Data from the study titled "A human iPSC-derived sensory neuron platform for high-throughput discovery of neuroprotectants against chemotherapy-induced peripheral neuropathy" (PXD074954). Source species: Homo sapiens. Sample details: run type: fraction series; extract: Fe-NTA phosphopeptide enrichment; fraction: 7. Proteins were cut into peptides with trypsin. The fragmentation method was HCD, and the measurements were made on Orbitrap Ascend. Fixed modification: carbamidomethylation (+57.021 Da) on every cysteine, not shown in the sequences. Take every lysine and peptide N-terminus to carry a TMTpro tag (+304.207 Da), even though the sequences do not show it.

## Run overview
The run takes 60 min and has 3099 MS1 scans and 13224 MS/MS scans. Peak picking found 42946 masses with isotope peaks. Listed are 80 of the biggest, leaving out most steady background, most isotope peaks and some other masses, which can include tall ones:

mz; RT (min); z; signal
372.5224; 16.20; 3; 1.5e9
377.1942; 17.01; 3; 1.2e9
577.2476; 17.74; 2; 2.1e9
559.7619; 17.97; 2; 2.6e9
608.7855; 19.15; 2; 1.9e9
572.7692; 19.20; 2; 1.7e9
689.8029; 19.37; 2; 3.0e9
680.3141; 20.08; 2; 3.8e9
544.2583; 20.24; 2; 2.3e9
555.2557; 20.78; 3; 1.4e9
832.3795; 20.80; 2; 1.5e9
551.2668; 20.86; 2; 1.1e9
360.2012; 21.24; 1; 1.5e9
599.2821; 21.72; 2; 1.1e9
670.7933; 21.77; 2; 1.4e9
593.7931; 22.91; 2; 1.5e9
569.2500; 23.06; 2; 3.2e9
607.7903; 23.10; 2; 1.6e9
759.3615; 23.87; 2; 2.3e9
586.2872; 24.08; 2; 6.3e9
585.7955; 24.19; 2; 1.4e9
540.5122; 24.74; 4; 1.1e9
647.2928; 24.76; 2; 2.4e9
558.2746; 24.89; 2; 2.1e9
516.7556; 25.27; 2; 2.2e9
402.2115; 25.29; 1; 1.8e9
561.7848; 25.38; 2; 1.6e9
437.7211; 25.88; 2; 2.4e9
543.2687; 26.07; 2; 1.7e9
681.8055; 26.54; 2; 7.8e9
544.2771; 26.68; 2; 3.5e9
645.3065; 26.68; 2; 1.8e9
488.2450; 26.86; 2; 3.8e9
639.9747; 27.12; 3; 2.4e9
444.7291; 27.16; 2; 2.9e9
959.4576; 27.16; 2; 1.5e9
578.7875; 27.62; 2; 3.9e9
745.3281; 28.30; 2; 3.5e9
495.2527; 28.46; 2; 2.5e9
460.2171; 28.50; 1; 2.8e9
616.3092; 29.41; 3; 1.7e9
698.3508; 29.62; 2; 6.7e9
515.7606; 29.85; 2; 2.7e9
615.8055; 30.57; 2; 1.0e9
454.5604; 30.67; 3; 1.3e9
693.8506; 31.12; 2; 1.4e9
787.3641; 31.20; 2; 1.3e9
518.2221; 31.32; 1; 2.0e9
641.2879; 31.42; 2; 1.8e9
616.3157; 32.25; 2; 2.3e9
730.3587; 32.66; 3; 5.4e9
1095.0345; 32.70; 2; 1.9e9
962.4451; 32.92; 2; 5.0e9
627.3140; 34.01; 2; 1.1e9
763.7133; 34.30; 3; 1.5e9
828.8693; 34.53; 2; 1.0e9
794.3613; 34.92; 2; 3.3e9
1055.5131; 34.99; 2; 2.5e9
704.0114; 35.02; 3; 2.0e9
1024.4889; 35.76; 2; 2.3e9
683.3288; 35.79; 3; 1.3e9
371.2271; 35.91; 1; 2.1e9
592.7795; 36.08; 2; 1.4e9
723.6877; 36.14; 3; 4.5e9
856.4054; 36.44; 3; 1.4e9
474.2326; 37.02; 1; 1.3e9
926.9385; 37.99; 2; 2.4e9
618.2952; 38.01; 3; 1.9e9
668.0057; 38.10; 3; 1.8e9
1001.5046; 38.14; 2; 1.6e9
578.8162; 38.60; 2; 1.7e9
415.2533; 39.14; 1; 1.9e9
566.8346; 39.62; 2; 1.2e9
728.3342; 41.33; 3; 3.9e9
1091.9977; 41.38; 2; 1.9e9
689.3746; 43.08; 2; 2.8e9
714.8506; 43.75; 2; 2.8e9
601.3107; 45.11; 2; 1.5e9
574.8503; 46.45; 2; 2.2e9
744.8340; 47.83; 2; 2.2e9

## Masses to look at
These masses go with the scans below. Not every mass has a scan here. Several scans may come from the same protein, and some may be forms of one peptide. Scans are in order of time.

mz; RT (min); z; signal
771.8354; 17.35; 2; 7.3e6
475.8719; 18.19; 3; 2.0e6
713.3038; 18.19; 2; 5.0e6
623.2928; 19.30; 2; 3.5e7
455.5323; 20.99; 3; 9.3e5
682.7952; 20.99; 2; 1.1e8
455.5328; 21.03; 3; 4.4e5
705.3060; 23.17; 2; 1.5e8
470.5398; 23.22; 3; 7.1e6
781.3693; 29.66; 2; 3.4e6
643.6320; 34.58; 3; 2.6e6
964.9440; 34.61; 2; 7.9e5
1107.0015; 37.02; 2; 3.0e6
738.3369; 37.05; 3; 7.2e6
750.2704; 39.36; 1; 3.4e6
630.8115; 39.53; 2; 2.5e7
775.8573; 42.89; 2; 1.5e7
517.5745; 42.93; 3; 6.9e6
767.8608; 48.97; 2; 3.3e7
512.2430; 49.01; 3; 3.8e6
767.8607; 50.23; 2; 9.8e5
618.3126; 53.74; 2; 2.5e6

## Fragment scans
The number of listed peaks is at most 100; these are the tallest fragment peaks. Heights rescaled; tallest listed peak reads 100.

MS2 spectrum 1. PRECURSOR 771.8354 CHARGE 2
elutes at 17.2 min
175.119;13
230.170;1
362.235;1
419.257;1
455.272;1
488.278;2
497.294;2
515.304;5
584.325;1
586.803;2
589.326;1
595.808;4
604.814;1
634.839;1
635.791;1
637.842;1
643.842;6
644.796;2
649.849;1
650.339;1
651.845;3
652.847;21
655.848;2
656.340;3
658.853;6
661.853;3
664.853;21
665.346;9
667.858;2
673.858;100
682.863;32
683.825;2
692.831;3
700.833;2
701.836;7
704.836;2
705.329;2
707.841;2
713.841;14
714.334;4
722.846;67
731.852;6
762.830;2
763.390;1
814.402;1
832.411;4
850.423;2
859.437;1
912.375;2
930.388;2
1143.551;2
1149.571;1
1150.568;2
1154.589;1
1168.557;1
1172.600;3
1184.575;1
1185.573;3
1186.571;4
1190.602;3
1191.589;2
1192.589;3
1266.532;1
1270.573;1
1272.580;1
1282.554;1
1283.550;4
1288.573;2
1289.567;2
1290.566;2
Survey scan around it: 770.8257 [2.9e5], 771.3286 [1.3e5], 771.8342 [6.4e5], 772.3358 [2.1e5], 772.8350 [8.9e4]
What each peak is:
175.119 → y_1 +R
515.304 → y_4 +PSR
362.235 → b_1 +G
419.257 → b_2 +G
497.294 → y_4-18
584.325 → y_5-98
859.437 → y_8-98
488.278 → b_3-98
589.326 → b_4-98
763.390 → b_6-98
930.388 → b_7-98
1270.573 → b_10-98
635.791 → b_10-98^2
722.846 → precursor-98^2
762.830 → precursor-18^2
Peptide call: GGS[Phospho]TSSS[Phospho]PSRR - 70%; else GGS[Phospho]TSSSPS[Phospho]RR - 20%
Localization is not certain.

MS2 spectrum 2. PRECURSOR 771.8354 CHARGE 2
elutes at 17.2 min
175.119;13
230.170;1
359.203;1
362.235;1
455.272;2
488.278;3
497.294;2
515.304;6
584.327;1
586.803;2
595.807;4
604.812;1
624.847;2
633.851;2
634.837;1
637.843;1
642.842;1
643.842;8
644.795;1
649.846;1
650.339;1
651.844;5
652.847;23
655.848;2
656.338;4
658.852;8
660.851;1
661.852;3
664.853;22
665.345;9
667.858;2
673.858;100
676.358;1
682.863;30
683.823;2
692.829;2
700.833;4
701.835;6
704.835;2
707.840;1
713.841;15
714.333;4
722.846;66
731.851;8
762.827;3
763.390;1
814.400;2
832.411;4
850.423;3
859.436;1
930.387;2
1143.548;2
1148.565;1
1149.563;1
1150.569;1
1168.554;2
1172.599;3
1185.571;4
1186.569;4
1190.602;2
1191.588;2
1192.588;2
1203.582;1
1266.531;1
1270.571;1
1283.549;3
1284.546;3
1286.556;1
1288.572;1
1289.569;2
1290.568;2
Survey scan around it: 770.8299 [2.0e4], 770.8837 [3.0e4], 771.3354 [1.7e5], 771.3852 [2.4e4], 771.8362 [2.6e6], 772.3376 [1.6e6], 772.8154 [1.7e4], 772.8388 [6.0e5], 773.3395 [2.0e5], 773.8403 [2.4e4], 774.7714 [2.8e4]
What each peak is:
175.119 → y_1 +R
515.304 → y_4 +PSR
362.235 → b_1 +G
497.294 → y_4-18
584.327 → y_5-98
859.436 → y_8-98
488.278 → b_3-98
676.358 → b_5-98
763.390 → b_6-98
930.387 → b_7-98
1270.571 → b_10-98
722.846 → precursor-98^2
762.827 → precursor-18^2
Peptide call: GGS[Phospho]TSSS[Phospho]PSRR - 75%; else GGS[Phospho]TSSSPS[Phospho]RR - 20%
Localization is not certain.

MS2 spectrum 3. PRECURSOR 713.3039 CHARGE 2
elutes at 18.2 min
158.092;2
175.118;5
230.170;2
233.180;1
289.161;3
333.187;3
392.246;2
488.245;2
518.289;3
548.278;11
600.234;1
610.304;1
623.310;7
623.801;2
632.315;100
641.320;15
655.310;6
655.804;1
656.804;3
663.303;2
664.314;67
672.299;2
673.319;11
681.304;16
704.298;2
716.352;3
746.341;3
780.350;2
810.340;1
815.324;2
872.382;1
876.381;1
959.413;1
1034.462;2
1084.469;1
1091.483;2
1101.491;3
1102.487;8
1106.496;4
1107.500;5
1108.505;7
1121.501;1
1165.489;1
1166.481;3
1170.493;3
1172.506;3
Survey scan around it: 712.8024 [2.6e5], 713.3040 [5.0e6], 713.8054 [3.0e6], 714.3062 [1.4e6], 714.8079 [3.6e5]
What each peak is:
175.118 → y_1 +R
333.187 → y_3 +SA
548.278 → y_5 +NT
663.303 → y_6 +D
810.340 → y_7 +M[Oxidation]
392.246 → b_1 +S
158.092 → y_1-17
746.341 → y_7-64
518.289 → b_3-98
780.350 → b_5-98
664.314 → precursor-98^2
681.304 → precursor-64^2
704.298 → precursor-18^2
Peptide call: SGS[Phospho]M[Oxidation]DNTSAR - 95%

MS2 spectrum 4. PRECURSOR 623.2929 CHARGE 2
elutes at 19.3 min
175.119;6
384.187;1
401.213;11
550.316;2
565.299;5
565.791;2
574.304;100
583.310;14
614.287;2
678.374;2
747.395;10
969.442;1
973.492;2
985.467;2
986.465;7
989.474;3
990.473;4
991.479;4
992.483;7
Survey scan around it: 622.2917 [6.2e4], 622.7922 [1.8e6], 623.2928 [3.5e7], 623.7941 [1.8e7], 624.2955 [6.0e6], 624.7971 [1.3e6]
What each peak is:
175.119 → y_1 +R
401.213 → y_3 +PE
550.316 → b_3 +SSA
678.374 → b_4 +Q
384.187 → y_3-17
747.395 → b_5-98
973.492 → b_7-98
574.304 → precursor-98^2
614.287 → precursor-18^2
Peptide call: SSAQS[Phospho]PER - 99%

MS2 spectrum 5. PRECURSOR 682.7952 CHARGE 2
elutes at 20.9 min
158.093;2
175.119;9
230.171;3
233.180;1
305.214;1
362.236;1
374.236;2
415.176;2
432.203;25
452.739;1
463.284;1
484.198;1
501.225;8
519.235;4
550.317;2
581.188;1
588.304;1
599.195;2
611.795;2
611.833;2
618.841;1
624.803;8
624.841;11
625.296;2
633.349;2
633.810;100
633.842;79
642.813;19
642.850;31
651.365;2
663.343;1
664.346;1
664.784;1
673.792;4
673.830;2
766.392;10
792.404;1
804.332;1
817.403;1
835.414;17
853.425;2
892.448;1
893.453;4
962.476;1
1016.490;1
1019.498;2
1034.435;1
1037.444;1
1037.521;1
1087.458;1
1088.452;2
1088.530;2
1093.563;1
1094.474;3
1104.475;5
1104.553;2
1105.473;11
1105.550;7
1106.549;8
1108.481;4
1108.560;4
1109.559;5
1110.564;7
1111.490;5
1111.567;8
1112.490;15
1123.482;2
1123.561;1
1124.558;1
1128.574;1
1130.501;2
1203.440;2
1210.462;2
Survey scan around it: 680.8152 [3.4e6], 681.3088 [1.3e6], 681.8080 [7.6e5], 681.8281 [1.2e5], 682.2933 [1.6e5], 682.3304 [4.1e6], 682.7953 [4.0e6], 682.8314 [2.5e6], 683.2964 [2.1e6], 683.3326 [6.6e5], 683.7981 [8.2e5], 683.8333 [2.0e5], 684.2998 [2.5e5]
What each peak is:
175.119 → y_1 +R
432.203 → y_3 +PC
362.236 → b_1 +G
463.284 → b_2 +T
550.317 → b_3 +S
651.365 → b_4 +T
766.392 → b_5 +D
158.093 → y_1-17
415.176 → y_3-17
501.225 → y_4-98
581.188 → y_4-18
804.332 → y_7-98
633.349 → b_4-18
835.414 → b_6-98
633.810 → precursor-98^2
673.792 → precursor-18^2
305.214 → intact tag
Peptide call: GTSTDS[Phospho]PCR - 99%

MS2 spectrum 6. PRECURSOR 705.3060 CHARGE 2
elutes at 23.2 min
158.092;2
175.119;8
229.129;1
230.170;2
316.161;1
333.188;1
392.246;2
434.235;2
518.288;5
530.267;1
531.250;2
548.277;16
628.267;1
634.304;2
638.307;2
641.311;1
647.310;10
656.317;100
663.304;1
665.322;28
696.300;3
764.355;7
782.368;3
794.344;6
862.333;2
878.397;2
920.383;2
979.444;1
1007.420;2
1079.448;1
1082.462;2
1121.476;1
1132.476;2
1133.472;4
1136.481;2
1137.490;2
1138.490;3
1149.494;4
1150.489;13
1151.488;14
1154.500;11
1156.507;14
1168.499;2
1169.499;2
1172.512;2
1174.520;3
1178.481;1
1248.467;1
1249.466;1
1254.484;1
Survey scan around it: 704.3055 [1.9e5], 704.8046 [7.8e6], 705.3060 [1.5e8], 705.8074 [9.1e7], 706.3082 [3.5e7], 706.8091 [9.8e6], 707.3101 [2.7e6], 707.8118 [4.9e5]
Compared with scan 3, this peptide measures about 16.00 Da lighter. Shared peaks include scan 3's b_1, y_1, y_3, y_5 and y_6. Shifted by that mass: that scan's y_7 to 794.344.
What each peak is:
175.119 → y_1 +R
333.188 → y_3 +SA
434.235 → y_4 +T
548.277 → y_5 +N
663.304 → y_6 +D
794.344 → y_7 +M
392.246 → b_1 +S
862.333 → b_5
158.092 → y_1-17
229.129 → y_2-17
316.161 → y_3-17
530.267 → y_5-18
531.250 → y_5-17
920.383 → y_9-98
518.288 → b_3-98
764.355 → b_5-98
878.397 → b_6-98
979.444 → b_7-98
656.317 → precursor-98^2
696.300 → precursor-18^2
Peptide call: SGS[Phospho]MDNTSAR - 98%

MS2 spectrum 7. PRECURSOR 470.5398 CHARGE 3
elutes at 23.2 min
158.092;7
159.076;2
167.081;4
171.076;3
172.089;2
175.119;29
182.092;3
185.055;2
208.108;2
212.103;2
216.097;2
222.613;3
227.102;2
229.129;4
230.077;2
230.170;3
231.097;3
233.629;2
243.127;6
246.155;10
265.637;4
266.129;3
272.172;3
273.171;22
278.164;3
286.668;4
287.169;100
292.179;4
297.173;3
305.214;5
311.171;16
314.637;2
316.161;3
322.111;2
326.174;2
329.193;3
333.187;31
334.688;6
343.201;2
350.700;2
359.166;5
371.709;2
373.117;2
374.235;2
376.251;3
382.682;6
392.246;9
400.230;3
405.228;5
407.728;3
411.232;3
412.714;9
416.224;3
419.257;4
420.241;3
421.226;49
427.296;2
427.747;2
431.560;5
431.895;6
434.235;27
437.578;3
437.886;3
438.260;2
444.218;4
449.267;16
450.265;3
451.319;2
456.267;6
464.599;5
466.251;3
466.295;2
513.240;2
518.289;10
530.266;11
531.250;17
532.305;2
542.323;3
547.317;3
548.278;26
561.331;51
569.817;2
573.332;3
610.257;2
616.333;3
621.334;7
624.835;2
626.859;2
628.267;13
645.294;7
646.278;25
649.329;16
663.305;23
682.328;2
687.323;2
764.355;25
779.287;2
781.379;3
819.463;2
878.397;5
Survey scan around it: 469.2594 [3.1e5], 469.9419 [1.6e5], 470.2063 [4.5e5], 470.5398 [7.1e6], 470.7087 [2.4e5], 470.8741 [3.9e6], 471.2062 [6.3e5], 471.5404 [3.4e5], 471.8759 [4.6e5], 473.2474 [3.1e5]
Same neutral mass as scan 6, in a different charge state and at about the same time. Recurring here: scan 6's b_1, y_1, y_3, y_4, y_5 and y_6.
What each peak is:
175.119 → y_1 +R
246.155 → y_2 +A
333.187 → y_3 +S
434.235 → y_4 +T
548.278 → y_5 +N
663.305 → y_6 +D
392.246 → b_1 +S
449.267 → b_2 +G
158.092 → y_1-17
229.129 → y_2-17
316.161 → y_3-17
416.224 → y_4-18
530.266 → y_5-18
531.250 → y_5-17
265.637 → y_5-18^2
266.129 → y_5-17^2
645.294 → y_6-18
646.278 → y_6-17
518.289 → b_3-98
649.329 → b_4-98
764.355 → b_5-98
878.397 → b_6-98
159.076 → int(SA)
216.097 → int(NT)
230.077 → int(DN)
305.214 → intact tag
Peptide call: SGS[Phospho]MDNTSAR - 99%

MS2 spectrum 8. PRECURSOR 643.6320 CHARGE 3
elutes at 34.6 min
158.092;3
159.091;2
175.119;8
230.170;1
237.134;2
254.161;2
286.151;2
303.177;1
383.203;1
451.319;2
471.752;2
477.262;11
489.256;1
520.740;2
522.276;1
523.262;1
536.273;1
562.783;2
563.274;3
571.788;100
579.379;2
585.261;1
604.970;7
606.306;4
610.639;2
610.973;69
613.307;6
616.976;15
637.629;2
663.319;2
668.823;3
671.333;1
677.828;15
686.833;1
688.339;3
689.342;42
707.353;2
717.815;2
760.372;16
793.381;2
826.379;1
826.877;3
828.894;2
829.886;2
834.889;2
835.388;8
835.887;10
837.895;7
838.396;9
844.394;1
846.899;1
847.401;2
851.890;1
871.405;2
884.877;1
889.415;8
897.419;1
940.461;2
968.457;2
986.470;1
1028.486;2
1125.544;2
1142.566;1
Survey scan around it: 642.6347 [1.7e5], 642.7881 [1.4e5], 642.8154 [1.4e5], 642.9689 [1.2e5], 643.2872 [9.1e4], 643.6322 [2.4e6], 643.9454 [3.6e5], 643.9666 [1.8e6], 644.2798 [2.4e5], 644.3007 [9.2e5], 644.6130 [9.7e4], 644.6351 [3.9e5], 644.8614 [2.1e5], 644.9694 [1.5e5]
What each peak is:
175.119 → y_1 +R
303.177 → y_3 +GA
489.256 → y_4 +W
663.319 → y_6 +SS
760.372 → y_7 +P
889.415 → y_8 +E
523.262 → y_9^2 +R
1142.566 → y_10 +P
571.788 → y_10^2
477.262 → b_2 +GD
606.306 → b_3 +E
520.740 → b_6^2 +T[Phospho]PR
585.261 → b_7^2 +E
158.092 → y_1-17
286.151 → y_3-17
871.405 → y_8-18
1028.486 → y_9-17
1125.544 → y_10-17
562.783 → y_10-18^2
563.274 → y_10-17^2
613.307 → y_11-98^2
677.828 → y_12-98^2
717.815 → y_12-18^2
689.342 → b_4-98
471.752 → b_6-98^2
536.273 → b_7-98^2
793.381 → b_12-98^2
828.894 → b_13-98^2
610.973 → precursor-98^3
637.629 → precursor-18^3
254.161 → int(PR)
383.203 → int(PRE)
159.091 → imm(W)
Peptide call: GDET[Phospho]PREPSSWGAR - 99%

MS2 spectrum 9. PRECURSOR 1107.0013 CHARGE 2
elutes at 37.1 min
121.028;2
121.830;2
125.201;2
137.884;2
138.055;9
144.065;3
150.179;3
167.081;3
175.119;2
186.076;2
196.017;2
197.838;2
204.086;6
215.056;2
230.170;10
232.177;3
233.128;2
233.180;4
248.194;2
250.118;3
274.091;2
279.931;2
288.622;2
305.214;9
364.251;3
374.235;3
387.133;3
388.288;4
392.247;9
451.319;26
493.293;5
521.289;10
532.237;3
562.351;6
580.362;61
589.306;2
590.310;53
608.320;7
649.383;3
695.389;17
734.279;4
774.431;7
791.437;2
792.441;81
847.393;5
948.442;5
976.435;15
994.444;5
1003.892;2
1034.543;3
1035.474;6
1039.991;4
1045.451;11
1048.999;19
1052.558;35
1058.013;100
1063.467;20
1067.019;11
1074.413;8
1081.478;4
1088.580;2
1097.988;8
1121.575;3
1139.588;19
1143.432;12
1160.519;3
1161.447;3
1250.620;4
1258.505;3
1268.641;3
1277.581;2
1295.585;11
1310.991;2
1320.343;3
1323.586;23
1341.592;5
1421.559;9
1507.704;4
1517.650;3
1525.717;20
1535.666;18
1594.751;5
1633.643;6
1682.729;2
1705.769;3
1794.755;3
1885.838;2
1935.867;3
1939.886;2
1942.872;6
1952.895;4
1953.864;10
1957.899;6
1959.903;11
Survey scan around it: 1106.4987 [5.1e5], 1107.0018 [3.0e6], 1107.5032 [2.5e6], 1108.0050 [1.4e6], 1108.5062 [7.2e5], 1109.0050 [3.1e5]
What each peak is:
451.319 → y_1 +K
580.362 → y_2 +E
695.389 → y_3 +N[Deamidated]
792.441 → y_4 +P
1052.558 → y_6 +PY
392.247 → b_1 +S
521.289 → b_2 +E
608.320 → b_3 +S
994.444 → b_6 +PCE
1161.447 → b_7 +S[Phospho]
1258.505 → b_8 +P
1421.559 → b_9 +Y
1633.643 → b_11 +PN[Deamidated]
562.351 → y_2-18
774.431 → y_4-18
1034.543 → y_6-18
1121.575 → y_7-98
1250.620 → y_8-98
1507.704 → y_10-98
1594.751 → y_11-98
590.310 → b_3-18
847.393 → b_5-18
976.435 → b_6-18
1063.467 → b_7-98
1143.432 → b_7-18
1160.519 → b_8-98
1323.586 → b_9-98
1535.666 → b_11-98
364.251 → a_1
493.293 → a_2
1058.013 → precursor-98^2
1097.988 → precursor-18^2
387.133 → int(PCE)
305.214 → intact tag
Peptide call: SESPCES[Phospho]PYPN[Deamidated]EK - 85%

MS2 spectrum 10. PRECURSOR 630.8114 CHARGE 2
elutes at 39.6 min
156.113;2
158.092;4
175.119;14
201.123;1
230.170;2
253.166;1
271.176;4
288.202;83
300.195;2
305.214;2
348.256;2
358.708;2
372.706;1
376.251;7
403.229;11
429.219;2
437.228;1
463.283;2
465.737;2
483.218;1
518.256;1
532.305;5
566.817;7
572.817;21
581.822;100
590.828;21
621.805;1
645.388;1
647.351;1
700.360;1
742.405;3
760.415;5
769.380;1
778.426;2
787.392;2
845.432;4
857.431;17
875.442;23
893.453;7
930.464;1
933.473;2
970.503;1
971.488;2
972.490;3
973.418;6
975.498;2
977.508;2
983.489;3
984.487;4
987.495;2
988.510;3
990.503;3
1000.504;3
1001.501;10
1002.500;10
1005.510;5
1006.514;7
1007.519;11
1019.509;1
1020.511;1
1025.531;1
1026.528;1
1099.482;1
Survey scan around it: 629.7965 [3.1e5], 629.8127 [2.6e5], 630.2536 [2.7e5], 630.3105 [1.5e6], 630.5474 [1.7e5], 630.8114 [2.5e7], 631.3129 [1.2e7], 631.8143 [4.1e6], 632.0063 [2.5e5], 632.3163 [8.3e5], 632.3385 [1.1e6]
What each peak is:
175.119 → y_1 +R
288.202 → y_2 +L
403.229 → y_3 +D
518.256 → y_4 +D
376.251 → b_1 +A
463.283 → b_2 +S
973.418 → b_6
158.092 → y_1-17
271.176 → y_2-17
700.360 → y_6-98
787.392 → y_7-98
532.305 → b_3-98
645.388 → b_4-98
760.415 → b_5-98
875.442 → b_6-98
348.256 → a_1
581.822 → precursor-98^2
621.805 → precursor-18^2
305.214 → intact tag
Peptide call: ASS[Phospho]LDDLR - 98%

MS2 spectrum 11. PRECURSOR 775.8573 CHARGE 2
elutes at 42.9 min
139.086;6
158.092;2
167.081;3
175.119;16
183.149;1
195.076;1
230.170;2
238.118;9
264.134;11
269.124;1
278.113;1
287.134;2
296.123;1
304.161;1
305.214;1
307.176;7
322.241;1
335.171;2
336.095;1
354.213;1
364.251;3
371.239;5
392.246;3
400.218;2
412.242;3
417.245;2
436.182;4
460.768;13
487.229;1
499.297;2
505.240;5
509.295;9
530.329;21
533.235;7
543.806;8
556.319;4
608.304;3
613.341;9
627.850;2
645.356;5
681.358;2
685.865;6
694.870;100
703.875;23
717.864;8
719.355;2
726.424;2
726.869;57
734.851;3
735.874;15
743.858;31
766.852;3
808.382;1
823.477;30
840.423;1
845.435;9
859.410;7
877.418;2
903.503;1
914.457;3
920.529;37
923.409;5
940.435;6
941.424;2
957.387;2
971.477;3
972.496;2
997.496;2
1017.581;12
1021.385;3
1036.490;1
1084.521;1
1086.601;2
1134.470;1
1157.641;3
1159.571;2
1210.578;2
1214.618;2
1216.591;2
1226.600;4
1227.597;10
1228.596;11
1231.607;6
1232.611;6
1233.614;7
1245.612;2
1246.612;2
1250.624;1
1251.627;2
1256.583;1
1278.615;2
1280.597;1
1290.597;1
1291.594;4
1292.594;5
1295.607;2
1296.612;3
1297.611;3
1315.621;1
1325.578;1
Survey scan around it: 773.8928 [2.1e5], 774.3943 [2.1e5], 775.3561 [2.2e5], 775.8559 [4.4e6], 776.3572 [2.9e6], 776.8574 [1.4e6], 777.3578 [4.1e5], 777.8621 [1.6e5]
What each peak is:
175.119 → y_1 +R
304.161 → y_2 +E
417.245 → y_3 +L
530.329 → y_4 +L
645.356 → y_5 +D
845.435 → y_7 +AE
392.246 → b_1 +S
1021.385 → b_6
1134.470 → b_7 +L
158.092 → y_1-17
287.134 → y_2-17
400.218 → y_3-17
914.457 → y_8-98
608.304 → b_3-98
808.382 → b_5-98
923.409 → b_6-98
957.387 → b_6-64
1036.490 → b_7-98
1278.615 → b_9-98
364.251 → a_1
726.869 → precursor-98^2
743.858 → precursor-64^2
766.852 → precursor-18^2
305.214 → intact tag
Peptide call: SM[Oxidation]S[Phospho]AEDLLER - 95%

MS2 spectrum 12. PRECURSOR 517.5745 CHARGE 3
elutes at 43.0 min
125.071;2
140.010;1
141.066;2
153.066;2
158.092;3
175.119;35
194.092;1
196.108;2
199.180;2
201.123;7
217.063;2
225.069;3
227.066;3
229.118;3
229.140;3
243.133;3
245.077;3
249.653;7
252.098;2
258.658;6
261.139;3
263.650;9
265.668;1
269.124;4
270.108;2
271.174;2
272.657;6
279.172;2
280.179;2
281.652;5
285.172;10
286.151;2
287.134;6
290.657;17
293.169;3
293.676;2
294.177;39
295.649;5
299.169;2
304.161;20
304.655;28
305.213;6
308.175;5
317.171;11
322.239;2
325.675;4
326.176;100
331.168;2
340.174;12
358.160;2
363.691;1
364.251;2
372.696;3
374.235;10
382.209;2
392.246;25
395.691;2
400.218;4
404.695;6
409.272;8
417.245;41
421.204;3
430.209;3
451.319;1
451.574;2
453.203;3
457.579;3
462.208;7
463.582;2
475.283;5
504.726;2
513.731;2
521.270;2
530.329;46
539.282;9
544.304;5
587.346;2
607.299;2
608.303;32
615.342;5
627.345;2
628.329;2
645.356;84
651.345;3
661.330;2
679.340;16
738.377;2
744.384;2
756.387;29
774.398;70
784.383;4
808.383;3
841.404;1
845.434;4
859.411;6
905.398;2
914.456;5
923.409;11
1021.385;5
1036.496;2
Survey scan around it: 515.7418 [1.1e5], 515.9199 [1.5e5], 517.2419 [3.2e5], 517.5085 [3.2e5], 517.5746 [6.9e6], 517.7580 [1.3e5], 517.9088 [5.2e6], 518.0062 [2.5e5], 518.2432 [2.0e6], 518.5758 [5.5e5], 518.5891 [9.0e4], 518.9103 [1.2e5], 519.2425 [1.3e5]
The same neutral mass as scan 11, at another charge and at about the same time. The peaks in common include scan 11's b_1, b_6, y_1, y_2, y_3, y_4, y_5 and y_7.
What each peak is:
175.119 → y_1 +R
304.161 → y_2 +E
417.245 → y_3 +L
530.329 → y_4 +L
265.668 → y_4^2
645.356 → y_5 +D
774.398 → y_6 +E
845.434 → y_7 +A
392.246 → b_1 +S
539.282 → b_2 +M[Oxidation]
1021.385 → b_6
158.092 → y_1-17
286.151 → y_2-18
287.134 → y_2-17
400.218 → y_3-17
627.345 → y_5-18
628.329 → y_5-17
756.387 → y_6-18
914.456 → y_8-98
475.283 → b_2-64
521.270 → b_2-18
608.303 → b_3-98
679.340 → b_4-98
808.383 → b_5-98
923.409 → b_6-98
1036.496 → b_7-98
364.251 → a_1
201.123 → int(DL-28)
227.066 → int(ED-18)
229.118 → int(DL)
243.133 → int(LE)
245.077 → int(ED)
358.160 → int(EDL)
305.213 → intact tag
Peptide call: SM[Oxidation]S[Phospho]AEDLLER - 98%

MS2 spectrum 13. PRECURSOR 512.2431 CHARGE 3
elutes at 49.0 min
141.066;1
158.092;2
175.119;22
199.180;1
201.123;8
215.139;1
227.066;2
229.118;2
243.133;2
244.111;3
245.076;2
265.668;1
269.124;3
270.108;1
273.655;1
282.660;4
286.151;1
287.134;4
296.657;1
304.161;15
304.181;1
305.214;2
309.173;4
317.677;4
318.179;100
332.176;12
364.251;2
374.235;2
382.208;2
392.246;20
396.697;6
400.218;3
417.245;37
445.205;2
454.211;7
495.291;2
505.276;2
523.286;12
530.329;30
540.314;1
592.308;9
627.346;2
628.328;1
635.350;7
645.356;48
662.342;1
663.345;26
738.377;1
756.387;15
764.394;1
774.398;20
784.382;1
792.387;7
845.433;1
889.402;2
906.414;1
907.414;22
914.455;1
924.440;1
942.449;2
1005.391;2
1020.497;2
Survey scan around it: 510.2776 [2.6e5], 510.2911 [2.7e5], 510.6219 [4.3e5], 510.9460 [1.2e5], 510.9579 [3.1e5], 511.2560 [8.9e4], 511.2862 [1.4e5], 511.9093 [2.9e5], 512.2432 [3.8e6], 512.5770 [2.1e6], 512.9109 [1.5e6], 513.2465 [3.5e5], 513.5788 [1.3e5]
Against scan 11, this peptide measures about 15.99 Da lighter. Recurring here: scan 11's b_1, y_1, y_2, y_3, y_4, y_5 and y_7. Moved by the same mass: scan 11's b_6 to 1005.391.
What each peak is:
175.119 → y_1 +R
304.161 → y_2 +E
417.245 → y_3 +L
530.329 → y_4 +L
265.668 → y_4^2
645.356 → y_5 +D
774.398 → y_6 +E
845.433 → y_7 +A
392.246 → b_1 +S
523.286 → b_2 +M
1005.391 → b_6
158.092 → y_1-17
286.151 → y_2-18
287.134 → y_2-17
400.218 → y_3-17
627.346 → y_5-18
628.328 → y_5-17
756.387 → y_6-18
914.455 → y_8-98
505.276 → b_2-18
592.308 → b_3-98
663.345 → b_4-98
792.387 → b_5-98
907.414 → b_6-98
1020.497 → b_7-98
364.251 → a_1
495.291 → a_2
201.123 → int(DL-28)
215.139 → int(LE-28)
227.066 → int(ED-18)
229.118 → int(DL)
243.133 → int(LE)
245.076 → int(ED)
305.214 → intact tag
Peptide call: SMS[Phospho]AEDLLER - 98%

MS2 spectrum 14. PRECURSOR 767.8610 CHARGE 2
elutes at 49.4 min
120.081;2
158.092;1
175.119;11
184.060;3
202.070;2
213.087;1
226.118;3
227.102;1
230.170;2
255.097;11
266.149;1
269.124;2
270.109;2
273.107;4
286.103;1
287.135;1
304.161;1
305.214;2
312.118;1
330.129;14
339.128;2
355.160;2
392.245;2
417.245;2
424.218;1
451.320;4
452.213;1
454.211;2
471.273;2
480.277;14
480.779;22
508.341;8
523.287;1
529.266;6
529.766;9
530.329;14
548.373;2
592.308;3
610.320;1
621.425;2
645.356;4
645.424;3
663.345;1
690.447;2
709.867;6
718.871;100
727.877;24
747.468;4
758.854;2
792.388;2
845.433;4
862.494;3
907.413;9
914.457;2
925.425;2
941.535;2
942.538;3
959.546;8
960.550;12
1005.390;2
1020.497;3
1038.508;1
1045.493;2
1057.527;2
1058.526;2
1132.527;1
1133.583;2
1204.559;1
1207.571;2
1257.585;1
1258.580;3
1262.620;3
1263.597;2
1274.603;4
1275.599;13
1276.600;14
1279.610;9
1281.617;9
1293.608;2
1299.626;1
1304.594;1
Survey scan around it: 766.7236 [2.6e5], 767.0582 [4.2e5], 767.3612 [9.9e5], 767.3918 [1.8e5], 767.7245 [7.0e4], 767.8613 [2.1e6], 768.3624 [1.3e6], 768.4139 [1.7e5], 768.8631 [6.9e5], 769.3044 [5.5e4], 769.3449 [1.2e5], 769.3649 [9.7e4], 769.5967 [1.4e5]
Same neutral mass as scan 13, at another charge and at about the same time. Shared peaks include scan 13's b_2, b_6, y_1, y_2, y_3, y_4, y_5 and y_7.
What each peak is:
175.119 → y_1 +R
304.161 → y_2 +E
417.245 → y_3 +L
530.329 → y_4 +L
645.356 → y_5 +D
845.433 → y_7 +AE
392.245 → b_1 +S
523.287 → b_2 +M
1005.390 → b_6
158.092 → y_1-17
287.135 → y_2-17
914.457 → y_8-98
1045.493 → y_9-98
592.308 → b_3-98
663.345 → b_4-98
792.388 → b_5-98
907.413 → b_6-98
1020.497 → b_7-98
1133.583 → b_8-98
1262.620 → b_9-98
718.871 → precursor-98^2
758.854 → precursor-18^2
305.214 → intact tag
Peptide call: SMS[Phospho]AEDLLER - 99%

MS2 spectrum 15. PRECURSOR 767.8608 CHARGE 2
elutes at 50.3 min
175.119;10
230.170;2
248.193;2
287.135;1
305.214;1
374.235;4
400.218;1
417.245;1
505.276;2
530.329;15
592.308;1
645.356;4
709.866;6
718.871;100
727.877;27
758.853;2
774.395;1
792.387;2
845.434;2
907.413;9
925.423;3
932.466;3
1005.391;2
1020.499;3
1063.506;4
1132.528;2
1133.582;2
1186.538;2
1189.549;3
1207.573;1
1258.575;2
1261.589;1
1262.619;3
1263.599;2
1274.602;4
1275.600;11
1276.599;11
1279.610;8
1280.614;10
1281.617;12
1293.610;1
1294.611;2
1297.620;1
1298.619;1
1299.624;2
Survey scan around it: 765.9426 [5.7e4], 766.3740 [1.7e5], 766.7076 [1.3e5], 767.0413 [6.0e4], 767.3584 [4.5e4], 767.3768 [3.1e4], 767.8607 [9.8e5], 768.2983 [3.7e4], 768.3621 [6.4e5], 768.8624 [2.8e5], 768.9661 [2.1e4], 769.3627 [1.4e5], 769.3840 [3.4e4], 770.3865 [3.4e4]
The same precursor as scan 14. A modification may sit on another residue here, which would move the fragments between the two sites. The peaks in common include scan 14's b_6, y_1, y_3, y_4, y_5 and y_7.
What each peak is:
175.119 → y_1 +R
417.245 → y_3 +LE
530.329 → y_4 +L
645.356 → y_5 +D
774.395 → y_6 +E
845.434 → y_7 +A
932.466 → y_8 +S
1063.506 → y_9 +M
1005.391 → b_6
287.135 → y_2-17
400.218 → y_3-17
505.276 → b_2-98
592.308 → b_3-98
792.387 → b_5-98
907.413 → b_6-98
1020.499 → b_7-98
1133.582 → b_8-98
1262.619 → b_9-98
718.871 → precursor-98^2
758.853 → precursor-18^2
305.214 → intact tag
Peptide call: S[Phospho]MSAEDLLER - 99%

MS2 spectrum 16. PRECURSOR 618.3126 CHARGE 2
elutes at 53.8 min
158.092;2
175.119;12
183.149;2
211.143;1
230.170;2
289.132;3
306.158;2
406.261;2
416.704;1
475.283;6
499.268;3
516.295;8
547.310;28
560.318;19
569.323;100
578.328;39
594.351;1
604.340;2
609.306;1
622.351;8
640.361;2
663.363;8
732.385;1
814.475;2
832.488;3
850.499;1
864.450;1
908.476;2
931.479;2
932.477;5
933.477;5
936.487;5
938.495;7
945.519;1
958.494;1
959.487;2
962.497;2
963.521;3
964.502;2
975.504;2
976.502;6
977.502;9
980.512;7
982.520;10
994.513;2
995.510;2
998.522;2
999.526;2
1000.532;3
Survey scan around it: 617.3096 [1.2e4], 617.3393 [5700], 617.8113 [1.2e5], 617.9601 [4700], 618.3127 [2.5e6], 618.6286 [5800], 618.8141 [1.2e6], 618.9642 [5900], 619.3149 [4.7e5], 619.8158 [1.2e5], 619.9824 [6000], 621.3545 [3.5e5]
What each peak is:
175.119 → y_1 +R
306.158 → y_2 +M
516.295 → y_4 +PL
663.363 → y_5 +F
406.261 → b_1 +T
158.092 → y_1-17
289.132 → y_2-17
499.268 → y_4-17
732.385 → y_6-98
475.283 → b_2-98
622.351 → b_3-98
832.488 → b_5-98
963.521 → b_6-98
569.323 → precursor-98^2
609.306 → precursor-18^2
183.149 → int(PL-28)
211.143 → int(PL)
Peptide call: TS[Phospho]FPLMR - 98%

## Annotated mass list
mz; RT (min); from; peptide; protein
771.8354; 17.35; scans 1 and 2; GGS[Phospho]TSSS[Phospho]PSRR (site uncertain); LBR
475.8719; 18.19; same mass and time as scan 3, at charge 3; SGS[Phospho]M[Oxidation]DNTSAR; SHROOM3
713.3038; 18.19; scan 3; SGS[Phospho]M[Oxidation]DNTSAR; SHROOM3
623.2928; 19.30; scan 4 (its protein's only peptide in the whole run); SSAQS[Phospho]PER; VPS13C (rests on one peptide)
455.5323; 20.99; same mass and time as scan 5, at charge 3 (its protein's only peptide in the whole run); GTSTDS[Phospho]PCR; MAPK8IP1 (rests on one peptide)
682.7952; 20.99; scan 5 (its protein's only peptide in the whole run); GTSTDS[Phospho]PCR; MAPK8IP1 (rests on one peptide)
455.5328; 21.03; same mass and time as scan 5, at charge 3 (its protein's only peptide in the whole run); GTSTDS[Phospho]PCR; MAPK8IP1 (rests on one peptide)
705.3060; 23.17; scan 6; SGS[Phospho]MDNTSAR; SHROOM3
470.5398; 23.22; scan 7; SGS[Phospho]MDNTSAR; SHROOM3
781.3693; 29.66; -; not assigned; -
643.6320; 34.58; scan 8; GDET[Phospho]PREPSSWGAR; SHROOM3
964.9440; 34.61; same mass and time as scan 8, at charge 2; GDET[Phospho]PREPSSWGAR; SHROOM3
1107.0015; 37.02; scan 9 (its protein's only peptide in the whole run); SESPCES[Phospho]PYPN[Deamidated]EK; THOC2 (rests on one peptide)
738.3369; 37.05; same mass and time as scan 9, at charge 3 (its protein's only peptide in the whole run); SESPCES[Phospho]PYPN[Deamidated]EK; THOC2 (rests on one peptide)
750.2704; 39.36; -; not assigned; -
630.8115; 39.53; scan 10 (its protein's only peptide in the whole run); ASS[Phospho]LDDLR; NSUN5 (or a close relative) (rests on one peptide)
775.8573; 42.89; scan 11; SM[Oxidation]S[Phospho]AEDLLER; SHROOM3
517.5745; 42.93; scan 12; SM[Oxidation]S[Phospho]AEDLLER; SHROOM3
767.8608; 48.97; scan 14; SMS[Phospho]AEDLLER; SHROOM3
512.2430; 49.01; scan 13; SMS[Phospho]AEDLLER; SHROOM3
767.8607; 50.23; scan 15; S[Phospho]MSAEDLLER; SHROOM3
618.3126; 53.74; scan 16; TS[Phospho]FPLMR; SUCO

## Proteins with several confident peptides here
- Scans 3, 6, 7, 8, 11, 12, 13, 14 and 15: 3 peptides of Protein Shroom3 (SHROOM3, Q8TF72). These scans cover residues 283-292, 1202-1215 and 1219-1228 of its 1996 residues.